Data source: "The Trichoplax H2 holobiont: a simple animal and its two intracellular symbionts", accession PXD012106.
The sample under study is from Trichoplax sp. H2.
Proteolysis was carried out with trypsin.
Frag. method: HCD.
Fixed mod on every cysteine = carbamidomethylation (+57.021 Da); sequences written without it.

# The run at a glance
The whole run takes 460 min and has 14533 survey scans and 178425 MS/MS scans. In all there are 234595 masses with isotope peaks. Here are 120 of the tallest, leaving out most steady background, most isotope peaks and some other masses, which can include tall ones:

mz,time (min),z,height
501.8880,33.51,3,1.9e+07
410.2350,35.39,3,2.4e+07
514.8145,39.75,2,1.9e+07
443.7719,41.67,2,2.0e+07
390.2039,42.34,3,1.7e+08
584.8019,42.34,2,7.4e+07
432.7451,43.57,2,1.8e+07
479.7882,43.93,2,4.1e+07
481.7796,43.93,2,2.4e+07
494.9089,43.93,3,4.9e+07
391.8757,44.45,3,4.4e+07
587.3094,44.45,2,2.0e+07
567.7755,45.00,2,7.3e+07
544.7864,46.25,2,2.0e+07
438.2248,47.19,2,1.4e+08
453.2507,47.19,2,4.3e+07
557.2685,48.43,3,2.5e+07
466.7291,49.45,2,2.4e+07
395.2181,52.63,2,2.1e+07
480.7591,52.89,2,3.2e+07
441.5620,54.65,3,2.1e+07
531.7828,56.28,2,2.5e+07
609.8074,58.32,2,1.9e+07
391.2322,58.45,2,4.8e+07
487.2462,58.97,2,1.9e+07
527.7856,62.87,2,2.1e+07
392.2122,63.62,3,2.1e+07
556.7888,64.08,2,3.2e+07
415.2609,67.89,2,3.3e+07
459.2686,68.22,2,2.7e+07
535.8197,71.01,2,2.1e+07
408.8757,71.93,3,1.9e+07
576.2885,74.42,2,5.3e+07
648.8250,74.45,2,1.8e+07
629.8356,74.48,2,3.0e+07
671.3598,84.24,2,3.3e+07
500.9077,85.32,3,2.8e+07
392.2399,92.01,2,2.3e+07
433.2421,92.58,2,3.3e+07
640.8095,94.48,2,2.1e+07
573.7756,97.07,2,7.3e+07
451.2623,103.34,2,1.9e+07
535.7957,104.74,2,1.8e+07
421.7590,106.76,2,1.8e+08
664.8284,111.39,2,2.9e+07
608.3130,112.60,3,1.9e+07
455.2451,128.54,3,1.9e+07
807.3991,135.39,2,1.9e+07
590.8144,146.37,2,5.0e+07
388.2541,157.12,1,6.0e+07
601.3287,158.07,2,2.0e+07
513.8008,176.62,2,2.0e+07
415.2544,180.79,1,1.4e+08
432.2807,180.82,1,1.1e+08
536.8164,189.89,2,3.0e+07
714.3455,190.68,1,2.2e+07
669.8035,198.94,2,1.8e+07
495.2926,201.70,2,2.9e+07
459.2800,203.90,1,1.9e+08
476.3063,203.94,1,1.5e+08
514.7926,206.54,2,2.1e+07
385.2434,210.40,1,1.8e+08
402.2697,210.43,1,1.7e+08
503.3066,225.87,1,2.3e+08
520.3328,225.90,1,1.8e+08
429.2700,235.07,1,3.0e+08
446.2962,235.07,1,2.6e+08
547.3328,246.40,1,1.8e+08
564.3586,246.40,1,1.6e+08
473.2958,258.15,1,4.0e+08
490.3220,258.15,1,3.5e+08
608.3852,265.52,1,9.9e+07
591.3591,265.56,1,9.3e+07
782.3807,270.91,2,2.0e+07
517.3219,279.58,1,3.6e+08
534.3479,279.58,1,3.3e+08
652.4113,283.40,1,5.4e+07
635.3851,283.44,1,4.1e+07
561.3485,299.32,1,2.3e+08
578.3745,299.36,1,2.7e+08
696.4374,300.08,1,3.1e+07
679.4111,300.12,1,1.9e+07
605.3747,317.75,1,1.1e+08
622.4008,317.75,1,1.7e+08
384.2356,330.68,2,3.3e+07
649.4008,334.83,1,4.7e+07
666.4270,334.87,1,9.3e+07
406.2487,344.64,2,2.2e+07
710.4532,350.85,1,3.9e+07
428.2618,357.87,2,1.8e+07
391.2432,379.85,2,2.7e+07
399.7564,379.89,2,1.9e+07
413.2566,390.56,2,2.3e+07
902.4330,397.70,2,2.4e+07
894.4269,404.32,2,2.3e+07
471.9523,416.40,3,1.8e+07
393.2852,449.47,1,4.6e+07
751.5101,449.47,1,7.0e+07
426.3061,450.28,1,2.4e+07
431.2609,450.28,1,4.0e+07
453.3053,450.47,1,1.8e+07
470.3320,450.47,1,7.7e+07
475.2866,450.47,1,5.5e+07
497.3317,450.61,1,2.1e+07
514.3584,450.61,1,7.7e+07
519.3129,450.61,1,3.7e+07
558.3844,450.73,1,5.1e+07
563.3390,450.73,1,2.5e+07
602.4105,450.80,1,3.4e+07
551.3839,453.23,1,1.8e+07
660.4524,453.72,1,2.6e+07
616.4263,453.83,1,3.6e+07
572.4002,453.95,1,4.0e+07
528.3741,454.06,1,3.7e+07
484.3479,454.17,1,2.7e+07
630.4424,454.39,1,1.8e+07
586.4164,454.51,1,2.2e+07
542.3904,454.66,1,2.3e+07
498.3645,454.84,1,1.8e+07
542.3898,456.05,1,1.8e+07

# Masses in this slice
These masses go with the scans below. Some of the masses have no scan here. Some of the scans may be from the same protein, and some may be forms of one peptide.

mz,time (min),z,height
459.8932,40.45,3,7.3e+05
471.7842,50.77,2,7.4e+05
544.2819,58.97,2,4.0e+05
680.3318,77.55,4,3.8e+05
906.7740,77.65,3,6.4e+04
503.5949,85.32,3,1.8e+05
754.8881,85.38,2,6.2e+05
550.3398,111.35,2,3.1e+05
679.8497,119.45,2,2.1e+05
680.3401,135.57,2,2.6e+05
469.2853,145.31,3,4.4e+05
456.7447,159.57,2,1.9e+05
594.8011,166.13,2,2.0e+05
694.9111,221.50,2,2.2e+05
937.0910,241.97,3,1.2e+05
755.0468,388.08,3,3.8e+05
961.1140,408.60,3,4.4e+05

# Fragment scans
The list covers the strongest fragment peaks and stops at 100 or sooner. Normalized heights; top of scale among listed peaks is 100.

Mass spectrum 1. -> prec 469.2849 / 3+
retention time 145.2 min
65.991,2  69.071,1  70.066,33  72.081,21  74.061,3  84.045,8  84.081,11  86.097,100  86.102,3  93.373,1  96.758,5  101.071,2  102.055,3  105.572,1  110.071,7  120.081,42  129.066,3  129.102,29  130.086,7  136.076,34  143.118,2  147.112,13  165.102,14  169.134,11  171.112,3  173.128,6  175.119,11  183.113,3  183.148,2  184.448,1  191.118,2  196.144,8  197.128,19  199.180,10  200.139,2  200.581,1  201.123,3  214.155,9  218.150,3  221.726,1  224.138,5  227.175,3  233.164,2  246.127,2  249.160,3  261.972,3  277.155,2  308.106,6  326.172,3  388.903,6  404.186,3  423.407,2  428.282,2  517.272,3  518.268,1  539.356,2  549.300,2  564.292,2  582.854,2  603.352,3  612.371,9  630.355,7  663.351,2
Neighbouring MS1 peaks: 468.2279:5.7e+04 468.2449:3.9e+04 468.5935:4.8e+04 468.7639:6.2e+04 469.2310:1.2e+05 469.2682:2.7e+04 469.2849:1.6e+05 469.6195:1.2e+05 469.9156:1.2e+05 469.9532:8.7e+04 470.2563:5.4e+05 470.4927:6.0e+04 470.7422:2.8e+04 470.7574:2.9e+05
Ranking:
1) QLPVEVKPSPLAK [90%]
Explained peaks:
70.066,immonium P
72.081,immonium V
74.061,y1(2+)
84.045,immonium E-H2O
84.081,immonium K-NH3
86.097,immonium L/I
101.071,a1
102.055,immonium E
129.102,y1-H2O
130.086,y1-NH3
147.112,y1
169.134,int PV-CO
197.128,int PV
200.139,y2-H2O
201.123,y2-NH3
214.155,a2
218.150,y2
224.138,b2-H2O
249.160,y5-H2O(2+)
326.172,int PVE
388.903,y11(3+)
428.282,y4
549.300,b5-H2O
582.854,y11(2+)
612.371,y6

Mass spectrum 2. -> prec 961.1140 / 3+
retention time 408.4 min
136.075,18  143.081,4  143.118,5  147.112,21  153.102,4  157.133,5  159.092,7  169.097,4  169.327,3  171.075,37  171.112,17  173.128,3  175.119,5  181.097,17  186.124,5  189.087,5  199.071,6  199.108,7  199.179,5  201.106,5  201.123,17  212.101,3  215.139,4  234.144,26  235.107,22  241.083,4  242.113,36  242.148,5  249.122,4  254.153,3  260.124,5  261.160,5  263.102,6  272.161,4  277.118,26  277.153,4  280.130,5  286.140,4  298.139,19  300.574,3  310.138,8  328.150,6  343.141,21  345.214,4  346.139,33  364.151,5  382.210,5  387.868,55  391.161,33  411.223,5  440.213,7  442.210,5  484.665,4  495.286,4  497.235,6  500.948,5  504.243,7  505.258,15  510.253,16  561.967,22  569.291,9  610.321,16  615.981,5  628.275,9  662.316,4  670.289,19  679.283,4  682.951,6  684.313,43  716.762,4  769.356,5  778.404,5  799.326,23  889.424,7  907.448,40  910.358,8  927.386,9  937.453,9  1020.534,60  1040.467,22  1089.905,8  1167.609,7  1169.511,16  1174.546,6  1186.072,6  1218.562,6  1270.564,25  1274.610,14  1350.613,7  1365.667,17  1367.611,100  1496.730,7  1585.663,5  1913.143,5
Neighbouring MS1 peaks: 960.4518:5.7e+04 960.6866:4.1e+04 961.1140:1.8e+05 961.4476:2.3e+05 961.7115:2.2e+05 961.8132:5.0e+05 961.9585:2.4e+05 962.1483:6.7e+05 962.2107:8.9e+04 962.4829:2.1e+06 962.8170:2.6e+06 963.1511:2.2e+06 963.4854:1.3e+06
Ranking:
1) LGPGGLDPAEIFESMPTELQECFESK [99%]
Explained peaks:
143.118,a2
147.112,y1
153.102,b2-H2O
169.097,int PA
171.112,b2
181.097,int PT-H2O
199.108,int PT
212.101,int GPG
234.144,y2
242.148,int LQ
249.122,int FE-CO
261.160,int IF
277.118,int FE
280.130,int PAE-H2O
286.140,int GLD
298.139,int PAE
310.138,int PTE-H2O
328.150,int PTE
346.139,int FES-H2O
364.151,int FES
382.210,b5
391.161,y6-H2O(2+)
411.223,int PAEI
440.213,int PGGLD
495.286,b6
510.253,y4
569.291,int PTELQ
610.321,b7
670.289,y5
684.313,y11(2+)
778.404,b9
799.326,y6
889.424,b10-H2O
907.448,b10
910.358,y7-NH3
927.386,y7
1020.534,b11
1040.467,y8
1167.609,b12
1169.511,y9
1270.564,y10
1365.667,b14-H2O
1367.611,y11
1585.663,y13

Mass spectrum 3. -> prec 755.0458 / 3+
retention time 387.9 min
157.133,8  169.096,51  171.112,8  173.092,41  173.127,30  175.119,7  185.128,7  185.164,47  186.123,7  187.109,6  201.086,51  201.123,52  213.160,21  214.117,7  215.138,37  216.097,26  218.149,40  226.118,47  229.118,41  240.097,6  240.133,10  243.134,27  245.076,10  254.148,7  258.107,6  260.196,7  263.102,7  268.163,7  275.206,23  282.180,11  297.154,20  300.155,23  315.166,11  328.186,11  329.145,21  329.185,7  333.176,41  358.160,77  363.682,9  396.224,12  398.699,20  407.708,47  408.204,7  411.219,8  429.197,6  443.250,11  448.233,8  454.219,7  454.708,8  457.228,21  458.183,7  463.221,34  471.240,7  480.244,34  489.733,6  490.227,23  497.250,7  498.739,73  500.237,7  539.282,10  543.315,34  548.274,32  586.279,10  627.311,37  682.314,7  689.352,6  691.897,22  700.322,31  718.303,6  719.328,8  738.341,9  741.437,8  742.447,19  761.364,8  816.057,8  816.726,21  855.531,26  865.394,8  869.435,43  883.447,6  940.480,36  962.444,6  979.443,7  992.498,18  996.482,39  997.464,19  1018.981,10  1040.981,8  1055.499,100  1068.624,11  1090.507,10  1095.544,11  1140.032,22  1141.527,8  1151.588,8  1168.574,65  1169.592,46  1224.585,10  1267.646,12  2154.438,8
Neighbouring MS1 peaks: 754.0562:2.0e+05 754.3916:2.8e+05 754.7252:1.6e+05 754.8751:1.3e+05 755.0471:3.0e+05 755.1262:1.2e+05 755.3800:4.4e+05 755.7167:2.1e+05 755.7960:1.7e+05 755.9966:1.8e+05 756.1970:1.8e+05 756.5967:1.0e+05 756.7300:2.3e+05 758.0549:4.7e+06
Ranking:
1) AEQEKNPQAVIDALEFFDAK [99%]
Explained peaks:
157.133,int AL-CO
171.112,int AV
173.092,a2
185.128,int AL
185.164,int VI-CO
201.086,b2
201.123,y2-NH3
213.160,int VI
215.138,int LE-CO
218.149,y2
226.118,int PQ
229.118,int ID
240.097,int EQ-H2O
243.134,int LE
258.107,int EQ
263.102,int FD
297.154,int PQA
300.155,int IDA
315.166,y3-H2O
328.186,int VID
329.145,b3
333.176,y3
396.224,int PQAV
429.197,int DALE
454.219,b8-H2O(2+)
454.708,b8-NH3(2+)
458.183,b4
463.221,b8(2+)
480.244,y4
489.733,b9-H2O(2+)
490.227,b9-NH3(2+)
498.739,b9(2+)
548.274,b10(2+)
586.279,b5
627.311,y5
682.314,b6-H2O
700.322,b6
738.341,y6-H2O
869.435,y7
883.447,b16-H2O(2+)
940.480,y8
979.443,b9-NH3
996.482,b9
1055.499,y9
1095.544,b10
1168.574,y10
1267.646,y11

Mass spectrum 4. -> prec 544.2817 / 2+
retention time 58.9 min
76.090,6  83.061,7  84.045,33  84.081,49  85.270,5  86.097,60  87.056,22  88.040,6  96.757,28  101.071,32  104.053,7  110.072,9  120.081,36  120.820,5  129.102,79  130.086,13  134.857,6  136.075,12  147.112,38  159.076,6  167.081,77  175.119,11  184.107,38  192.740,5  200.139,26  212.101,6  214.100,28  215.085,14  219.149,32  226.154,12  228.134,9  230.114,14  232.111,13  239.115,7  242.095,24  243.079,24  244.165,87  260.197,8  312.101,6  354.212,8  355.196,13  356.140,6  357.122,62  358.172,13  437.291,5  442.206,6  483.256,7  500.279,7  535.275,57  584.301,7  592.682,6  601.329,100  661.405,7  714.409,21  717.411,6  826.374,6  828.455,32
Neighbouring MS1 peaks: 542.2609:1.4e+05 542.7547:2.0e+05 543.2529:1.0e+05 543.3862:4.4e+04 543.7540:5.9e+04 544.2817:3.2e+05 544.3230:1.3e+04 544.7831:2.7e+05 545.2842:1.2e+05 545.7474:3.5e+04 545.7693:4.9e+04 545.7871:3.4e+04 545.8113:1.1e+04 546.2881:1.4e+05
Ranking:
1) QMNITQQPK [99%]
Explained peaks:
84.045,immonium Q-NH3
84.081,immonium K-NH3
86.097,immonium L/I
87.056,immonium N
101.071,a1
104.053,immonium M
129.102,y1-H2O
130.086,y1-NH3
147.112,y1
200.139,int NI-CO
212.101,int TQ-H2O
226.154,y2-H2O
228.134,int NI
230.114,int TQ
232.111,a2
242.095,b2-H2O
243.079,b2-NH3
244.165,y2
354.212,y3-H2O
355.196,y3-NH3
356.140,b3-H2O
357.122,b3-NH3
358.172,int TQQ
483.256,y4-NH3
500.279,y4
535.275,precursor-H2O(2+)
584.301,y5-NH3
601.329,y5
714.409,y6
828.455,y7

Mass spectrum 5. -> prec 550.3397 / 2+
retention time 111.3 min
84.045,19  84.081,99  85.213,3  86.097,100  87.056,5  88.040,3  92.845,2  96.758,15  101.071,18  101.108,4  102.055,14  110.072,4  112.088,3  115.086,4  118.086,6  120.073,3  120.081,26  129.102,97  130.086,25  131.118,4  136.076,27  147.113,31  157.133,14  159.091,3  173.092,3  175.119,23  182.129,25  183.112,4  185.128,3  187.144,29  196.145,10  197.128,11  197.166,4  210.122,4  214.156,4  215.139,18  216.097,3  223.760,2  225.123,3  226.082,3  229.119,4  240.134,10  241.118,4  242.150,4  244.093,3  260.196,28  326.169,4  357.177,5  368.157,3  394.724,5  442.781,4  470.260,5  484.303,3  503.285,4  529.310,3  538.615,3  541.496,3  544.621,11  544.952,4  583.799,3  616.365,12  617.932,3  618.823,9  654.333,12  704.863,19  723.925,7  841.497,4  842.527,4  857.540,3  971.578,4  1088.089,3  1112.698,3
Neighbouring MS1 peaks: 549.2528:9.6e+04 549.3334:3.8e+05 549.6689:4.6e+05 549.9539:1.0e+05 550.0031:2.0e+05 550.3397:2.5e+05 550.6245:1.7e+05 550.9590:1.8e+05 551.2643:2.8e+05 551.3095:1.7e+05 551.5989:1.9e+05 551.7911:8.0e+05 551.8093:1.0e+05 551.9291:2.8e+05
Ranking:
1) KELIINEIK [99%]
Explained peaks:
84.045,immonium E-H2O
84.081,immonium K-NH3
86.097,immonium L/I
87.056,immonium N
101.108,a1
102.055,immonium E
129.102,y1-H2O
130.086,y1-NH3
147.113,y1
240.134,b2-H2O
241.118,b2-NH3
260.196,y2
357.177,int INE
470.260,int IINE
503.285,y4
616.365,y5
842.527,y7
971.578,y8

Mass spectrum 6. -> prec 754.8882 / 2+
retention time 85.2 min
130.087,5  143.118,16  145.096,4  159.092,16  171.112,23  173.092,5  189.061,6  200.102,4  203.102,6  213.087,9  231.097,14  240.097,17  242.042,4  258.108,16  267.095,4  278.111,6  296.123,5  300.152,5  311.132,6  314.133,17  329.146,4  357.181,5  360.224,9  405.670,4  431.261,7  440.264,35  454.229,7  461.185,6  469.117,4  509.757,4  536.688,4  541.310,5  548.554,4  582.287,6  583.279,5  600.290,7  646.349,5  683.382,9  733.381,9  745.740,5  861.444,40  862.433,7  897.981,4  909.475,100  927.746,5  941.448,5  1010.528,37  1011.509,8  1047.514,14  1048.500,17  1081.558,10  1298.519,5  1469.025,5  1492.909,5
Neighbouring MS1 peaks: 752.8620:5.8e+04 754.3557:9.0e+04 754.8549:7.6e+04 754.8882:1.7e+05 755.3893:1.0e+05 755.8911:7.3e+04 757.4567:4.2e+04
Ranking:
1) AVEQATPEAATPPAR [99%]
Explained peaks:
143.118,a2
145.096,int AT-CO
171.112,b2
173.092,int AT
200.102,int QA
240.097,int EQ-H2O
258.108,int EQ
300.152,b3
311.132,int EQA-H2O
329.146,int EQA
440.264,y4
541.310,y5
582.287,b6-H2O
583.279,b6-NH3
600.290,b6
683.382,y7
909.475,y9
1010.528,y10
1081.558,y11

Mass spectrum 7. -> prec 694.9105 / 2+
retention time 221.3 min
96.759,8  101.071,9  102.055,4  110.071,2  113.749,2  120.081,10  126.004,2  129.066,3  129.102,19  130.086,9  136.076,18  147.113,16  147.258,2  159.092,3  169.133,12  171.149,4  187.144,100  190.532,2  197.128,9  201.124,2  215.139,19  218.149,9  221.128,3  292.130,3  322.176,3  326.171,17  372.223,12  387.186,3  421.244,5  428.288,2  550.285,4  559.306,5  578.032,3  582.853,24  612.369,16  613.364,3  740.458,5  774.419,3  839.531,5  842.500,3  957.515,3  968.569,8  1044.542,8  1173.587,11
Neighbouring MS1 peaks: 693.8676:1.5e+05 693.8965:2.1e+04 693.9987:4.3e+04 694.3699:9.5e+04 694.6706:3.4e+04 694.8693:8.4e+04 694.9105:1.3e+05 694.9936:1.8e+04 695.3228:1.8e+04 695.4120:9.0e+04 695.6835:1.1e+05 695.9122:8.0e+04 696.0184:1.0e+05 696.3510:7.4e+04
Relative to scan 1, this peptide measures about 17.03 Da lighter. Recurring here: scan 1's y1, y2, y4, y6 and y11(2+).
Ranking:
1) (pyro)-QLPVEVKPSPLAK [99%]
Explained peaks:
101.071,immonium Q
102.055,immonium E
129.102,y1-H2O
130.086,y1-NH3
147.113,y1
197.128,a2
201.124,y2-NH3
218.149,y2
322.176,b3
326.171,int PVE
421.244,b4
428.288,y4
550.285,b5
582.853,y11(2+)
612.369,y6
740.458,y7
839.531,y8
968.569,y9

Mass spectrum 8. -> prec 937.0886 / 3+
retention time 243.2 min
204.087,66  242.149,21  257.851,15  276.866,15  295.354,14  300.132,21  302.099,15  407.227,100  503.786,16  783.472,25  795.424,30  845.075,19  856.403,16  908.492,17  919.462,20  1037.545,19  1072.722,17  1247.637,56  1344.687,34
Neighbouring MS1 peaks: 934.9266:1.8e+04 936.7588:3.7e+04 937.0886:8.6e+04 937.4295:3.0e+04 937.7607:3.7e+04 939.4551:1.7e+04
Ranking:
1) AVVDADEGVESAGPDDDEELSTSLPYK with an M+1 precursor [60%]
Explained peaks:
302.099,int DAD
407.227,y3
795.424,y7
856.403,b9
908.492,y8
1037.545,y9

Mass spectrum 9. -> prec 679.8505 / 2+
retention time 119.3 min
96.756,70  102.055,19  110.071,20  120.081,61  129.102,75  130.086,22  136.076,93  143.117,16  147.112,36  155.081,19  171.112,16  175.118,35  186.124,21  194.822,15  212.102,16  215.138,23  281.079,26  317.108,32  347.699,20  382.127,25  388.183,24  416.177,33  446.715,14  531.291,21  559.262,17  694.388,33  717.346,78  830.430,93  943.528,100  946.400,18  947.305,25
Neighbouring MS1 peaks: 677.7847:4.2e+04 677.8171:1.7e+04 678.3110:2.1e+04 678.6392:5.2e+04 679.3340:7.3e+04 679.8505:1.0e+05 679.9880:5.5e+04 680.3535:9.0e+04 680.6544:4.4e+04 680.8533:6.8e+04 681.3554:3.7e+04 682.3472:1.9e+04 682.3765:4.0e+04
Ranking:
1) SDNVLLGENGNVK [99%]
Explained peaks:
102.055,immonium E
129.102,y1-H2O
130.086,y1-NH3
147.112,y1
317.108,b3
388.183,a4
416.177,b4
531.291,y5
717.346,y7
830.430,y8
943.528,y9

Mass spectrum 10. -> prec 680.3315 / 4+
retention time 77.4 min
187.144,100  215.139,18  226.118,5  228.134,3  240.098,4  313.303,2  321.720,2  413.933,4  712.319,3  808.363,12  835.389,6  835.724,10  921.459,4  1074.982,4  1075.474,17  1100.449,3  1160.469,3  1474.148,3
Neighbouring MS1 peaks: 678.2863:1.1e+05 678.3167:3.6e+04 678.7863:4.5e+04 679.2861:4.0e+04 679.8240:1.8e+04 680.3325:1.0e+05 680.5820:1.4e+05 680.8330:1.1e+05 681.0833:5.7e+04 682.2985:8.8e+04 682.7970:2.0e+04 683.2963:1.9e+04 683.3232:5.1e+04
Ranking:
1) TIINKPNQEQEGSTEQLSDEDKSK [90%]
Explained peaks:
187.144,a2
215.139,b2
228.134,int IN
712.319,y13(2+)
808.363,y7
835.389,b15(2+)
921.459,y8
1074.982,y19(2+)

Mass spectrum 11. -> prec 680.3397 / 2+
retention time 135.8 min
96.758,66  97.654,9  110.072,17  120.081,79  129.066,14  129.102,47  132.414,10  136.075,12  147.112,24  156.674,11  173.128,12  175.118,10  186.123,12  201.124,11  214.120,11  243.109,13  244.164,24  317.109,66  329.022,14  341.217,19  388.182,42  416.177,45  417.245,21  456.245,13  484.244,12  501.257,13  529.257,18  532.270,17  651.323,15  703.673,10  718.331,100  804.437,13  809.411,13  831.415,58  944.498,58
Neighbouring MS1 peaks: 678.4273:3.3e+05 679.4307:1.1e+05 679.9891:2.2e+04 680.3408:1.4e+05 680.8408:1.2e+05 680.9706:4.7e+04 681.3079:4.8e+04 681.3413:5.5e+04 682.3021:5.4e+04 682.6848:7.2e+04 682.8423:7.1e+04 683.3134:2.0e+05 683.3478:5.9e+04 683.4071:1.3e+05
Against scan 9, this peptide measures about 0.98 Da heavier. Shared peaks include that scan's b3, b4 and y1. Shifted by that mass: that scan's y5 to 532.270, y7 to 718.331, y8 to 831.415, y9 to 944.498.
Ranking:
1) SDNVLLGEN(deam)GNVK [98%]
Explained peaks:
129.102,y1-H2O
147.112,y1
317.109,b3
388.182,a4
416.177,b4
417.245,y4
529.257,b5
532.270,y5
718.331,y7
831.415,y8
944.498,y9

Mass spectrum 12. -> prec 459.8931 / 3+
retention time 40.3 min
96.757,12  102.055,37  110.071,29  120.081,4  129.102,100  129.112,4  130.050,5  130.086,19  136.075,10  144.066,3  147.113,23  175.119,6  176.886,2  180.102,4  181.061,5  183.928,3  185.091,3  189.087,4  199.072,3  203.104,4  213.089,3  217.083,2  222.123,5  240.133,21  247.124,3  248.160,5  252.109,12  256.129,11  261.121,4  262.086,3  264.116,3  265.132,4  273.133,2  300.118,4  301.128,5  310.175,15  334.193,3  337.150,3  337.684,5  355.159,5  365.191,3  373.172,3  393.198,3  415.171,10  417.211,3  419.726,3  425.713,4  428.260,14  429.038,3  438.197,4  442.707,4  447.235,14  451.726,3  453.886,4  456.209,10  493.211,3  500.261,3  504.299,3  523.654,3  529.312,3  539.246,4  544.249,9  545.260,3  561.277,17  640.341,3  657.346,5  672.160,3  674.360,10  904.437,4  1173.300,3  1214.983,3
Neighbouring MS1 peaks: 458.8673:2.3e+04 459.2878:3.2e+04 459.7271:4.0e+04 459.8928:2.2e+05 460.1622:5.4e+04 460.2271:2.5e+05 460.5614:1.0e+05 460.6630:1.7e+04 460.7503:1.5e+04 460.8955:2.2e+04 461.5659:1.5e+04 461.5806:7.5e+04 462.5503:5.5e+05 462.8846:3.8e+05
Ranking:
1) EKDTTELNHYK [99%]
Explained peaks:
102.055,a1
110.071,immonium H
129.102,y1-H2O
130.086,y1-NH3
136.075,immonium Y
147.113,y1
185.091,int TT-H2O
189.087,int DT-CO
199.072,int DT-H2O
203.104,int TT
217.083,int DT
240.133,b2-H2O
252.109,int NH
273.133,int HY-CO
301.128,int HY
310.175,y2
337.684,y5(2+)
355.159,b3-H2O
365.191,int LNH
373.172,b3
393.198,y6-H2O(2+)
415.171,int NHY
447.235,y3
453.886,precursor-H2O(3+)
456.209,b4-H2O
544.249,y4-NH3
561.277,y4
674.360,y5

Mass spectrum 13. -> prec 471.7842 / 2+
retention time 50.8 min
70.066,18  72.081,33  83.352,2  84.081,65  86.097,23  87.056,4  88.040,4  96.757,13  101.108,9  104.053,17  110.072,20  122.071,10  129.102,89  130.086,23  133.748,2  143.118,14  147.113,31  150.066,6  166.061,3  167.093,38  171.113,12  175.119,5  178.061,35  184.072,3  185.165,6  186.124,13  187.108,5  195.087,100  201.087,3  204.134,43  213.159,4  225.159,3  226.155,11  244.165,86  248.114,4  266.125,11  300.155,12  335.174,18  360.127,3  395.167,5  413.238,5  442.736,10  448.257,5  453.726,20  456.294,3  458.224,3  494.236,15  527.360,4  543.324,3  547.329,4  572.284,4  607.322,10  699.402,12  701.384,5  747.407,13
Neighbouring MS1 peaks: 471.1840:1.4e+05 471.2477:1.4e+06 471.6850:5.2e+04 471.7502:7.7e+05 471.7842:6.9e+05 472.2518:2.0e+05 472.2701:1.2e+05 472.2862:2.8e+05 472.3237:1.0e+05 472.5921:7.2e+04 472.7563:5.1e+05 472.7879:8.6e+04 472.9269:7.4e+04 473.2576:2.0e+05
Ranking:
1) KIVSVGDPK [98%]
Explained peaks:
70.066,immonium P
72.081,immonium V
84.081,immonium K-NH3
86.097,immonium L/I
88.040,immonium D
101.108,a1
129.102,y1-H2O
130.086,y1-NH3
147.113,y1
225.159,b2-NH3
226.155,y2-H2O
244.165,y2
527.360,b5
699.402,b7
701.384,y7
Apparently also in the isolation window: GHAEVLMGK [z=2] - b2 195.087, y2 204.134, b3 266.125, y3 335.174, b4 395.167, y4 448.257, b5 494.236, y5 547.329, b6 607.322, y7 747.407

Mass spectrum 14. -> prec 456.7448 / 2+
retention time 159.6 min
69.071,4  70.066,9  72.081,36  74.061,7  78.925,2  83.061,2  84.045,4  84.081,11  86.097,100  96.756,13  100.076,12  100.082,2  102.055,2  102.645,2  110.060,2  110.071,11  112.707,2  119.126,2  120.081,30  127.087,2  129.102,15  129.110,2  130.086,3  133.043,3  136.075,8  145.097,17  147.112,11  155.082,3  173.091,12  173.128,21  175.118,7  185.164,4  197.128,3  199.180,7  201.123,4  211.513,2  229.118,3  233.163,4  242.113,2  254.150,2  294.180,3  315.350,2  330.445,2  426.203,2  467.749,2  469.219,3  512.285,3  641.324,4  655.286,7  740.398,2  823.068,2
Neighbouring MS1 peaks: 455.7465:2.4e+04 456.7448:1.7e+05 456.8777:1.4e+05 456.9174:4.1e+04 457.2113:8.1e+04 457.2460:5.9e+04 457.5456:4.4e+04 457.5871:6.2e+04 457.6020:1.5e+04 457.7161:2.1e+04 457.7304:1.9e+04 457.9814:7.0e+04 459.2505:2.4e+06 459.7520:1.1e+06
Ranking:
1) ATVEAFFK [99%]
Explained peaks:
72.081,immonium V
74.061,immonium T
84.045,immonium E-H2O
84.081,immonium K-NH3
102.055,immonium E
120.081,immonium F
129.102,y1-H2O
130.086,y1-NH3
145.097,a2
147.112,y1
155.082,b2-H2O
173.091,b2
254.150,b3-H2O
294.180,y2
512.285,y4
641.324,y5
740.398,y6

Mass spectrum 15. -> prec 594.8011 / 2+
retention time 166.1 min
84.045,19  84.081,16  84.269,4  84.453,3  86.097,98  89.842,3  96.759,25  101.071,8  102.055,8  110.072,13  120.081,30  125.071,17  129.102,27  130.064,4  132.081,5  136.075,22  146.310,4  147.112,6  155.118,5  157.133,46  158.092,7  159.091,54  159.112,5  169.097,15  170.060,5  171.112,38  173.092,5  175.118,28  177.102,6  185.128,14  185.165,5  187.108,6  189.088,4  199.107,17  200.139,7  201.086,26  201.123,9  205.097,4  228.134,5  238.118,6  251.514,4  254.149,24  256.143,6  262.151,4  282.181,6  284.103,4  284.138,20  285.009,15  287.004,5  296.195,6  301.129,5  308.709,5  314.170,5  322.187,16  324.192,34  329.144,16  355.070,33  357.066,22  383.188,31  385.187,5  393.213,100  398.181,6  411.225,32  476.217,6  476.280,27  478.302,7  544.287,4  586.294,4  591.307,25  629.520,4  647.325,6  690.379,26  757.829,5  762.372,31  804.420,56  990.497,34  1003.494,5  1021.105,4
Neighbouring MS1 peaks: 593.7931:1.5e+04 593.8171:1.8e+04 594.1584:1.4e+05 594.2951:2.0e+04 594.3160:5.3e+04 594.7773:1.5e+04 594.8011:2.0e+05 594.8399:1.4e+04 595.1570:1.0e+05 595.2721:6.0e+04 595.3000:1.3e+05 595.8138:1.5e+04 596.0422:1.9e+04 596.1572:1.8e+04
Ranking:
1) TPWNVDTLSR [99%]
Explained peaks:
86.097,immonium L/I
158.092,y1-NH3
159.091,immonium W
171.112,a2
175.118,y1
199.107,b2
262.151,y2
329.144,int NVD
385.187,b3
398.181,int PWN
476.280,y4
544.287,y9(2+)
586.294,precursor-NH3(2+)
591.307,y5
690.379,y6
804.420,y7
990.497,y8

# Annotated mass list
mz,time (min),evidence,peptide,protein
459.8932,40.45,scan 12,EKDTTELNHYK,Hsp90 chaperone protein kinase-targeting subunit (B3SC16)
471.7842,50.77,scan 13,KIVSVGDPK,non-specific serine/threonine protein kinase (B3RM32)
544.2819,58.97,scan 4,QMNITQQPK,non-specific serine/threonine protein kinase (B3RM32)
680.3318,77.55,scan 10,TIINKPNQEQEGSTEQLSDEDKSK,Hsp90 chaperone protein kinase-targeting subunit (B3SC16)
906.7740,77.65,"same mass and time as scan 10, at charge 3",TIINKPNQEQEGSTEQLSDEDKSK,Hsp90 chaperone protein kinase-targeting subunit (B3SC16)
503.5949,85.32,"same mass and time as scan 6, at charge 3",AVEQATPEAATPPAR,non-specific serine/threonine protein kinase (B3RM32)
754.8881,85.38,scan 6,AVEQATPEAATPPAR,non-specific serine/threonine protein kinase (B3RM32)
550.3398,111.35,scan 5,KELIINEIK,non-specific serine/threonine protein kinase (B3RM32)
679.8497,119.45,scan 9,SDNVLLGENGNVK,non-specific serine/threonine protein kinase (B3RM32)
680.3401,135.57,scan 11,SDNVLLGEN(deam)GNVK,non-specific serine/threonine protein kinase (B3RM32)
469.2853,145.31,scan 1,QLPVEVKPSPLAK,non-specific serine/threonine protein kinase (B3RM32)
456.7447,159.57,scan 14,ATVEAFFK,Hsp90 chaperone protein kinase-targeting subunit (B3SC16)
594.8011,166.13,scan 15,TPWNVDTLSR,Hsp90 chaperone protein kinase-targeting subunit (B3SC16)
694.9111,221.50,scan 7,(pyro)-QLPVEVKPSPLAK,non-specific serine/threonine protein kinase (B3RM32)
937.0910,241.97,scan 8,AVVDADEGVESAGPDDDEELSTSLPYK with an M+1 precursor (uncertain),"non-specific serine/threonine protein kinase (B3RM32), if the peptide is right"
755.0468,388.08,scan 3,AEQEKNPQAVIDALEFFDAK,non-specific serine/threonine protein kinase (B3RM32)
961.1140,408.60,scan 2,LGPGGLDPAEIFESMPTELQECFESK,Hsp90 chaperone protein kinase-targeting subunit (B3SC16)

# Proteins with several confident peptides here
- Scans 1, 3, 4, 5, 6, 7, 9, 11 and 13: 7 peptides of non-specific serine/threonine protein kinase (TRIADDRAFT_52215, B3RM32, Trichoplax adhaerens). These scans cover residues 17-36, 116-128, 134-148, 167-175, 208-225 and 300-312 of its 428 residues. Scan 8 may belong here too.
- Scans 2, 10, 12, 14 and 15: 5 peptides of Hsp90 chaperone protein kinase-targeting subunit (TRIADDRAFT_32935, B3SC16, Trichoplax adhaerens). These scans cover residues 63-73, 100-109, 115-138, 225-232 and 276-301 of its 353 residues.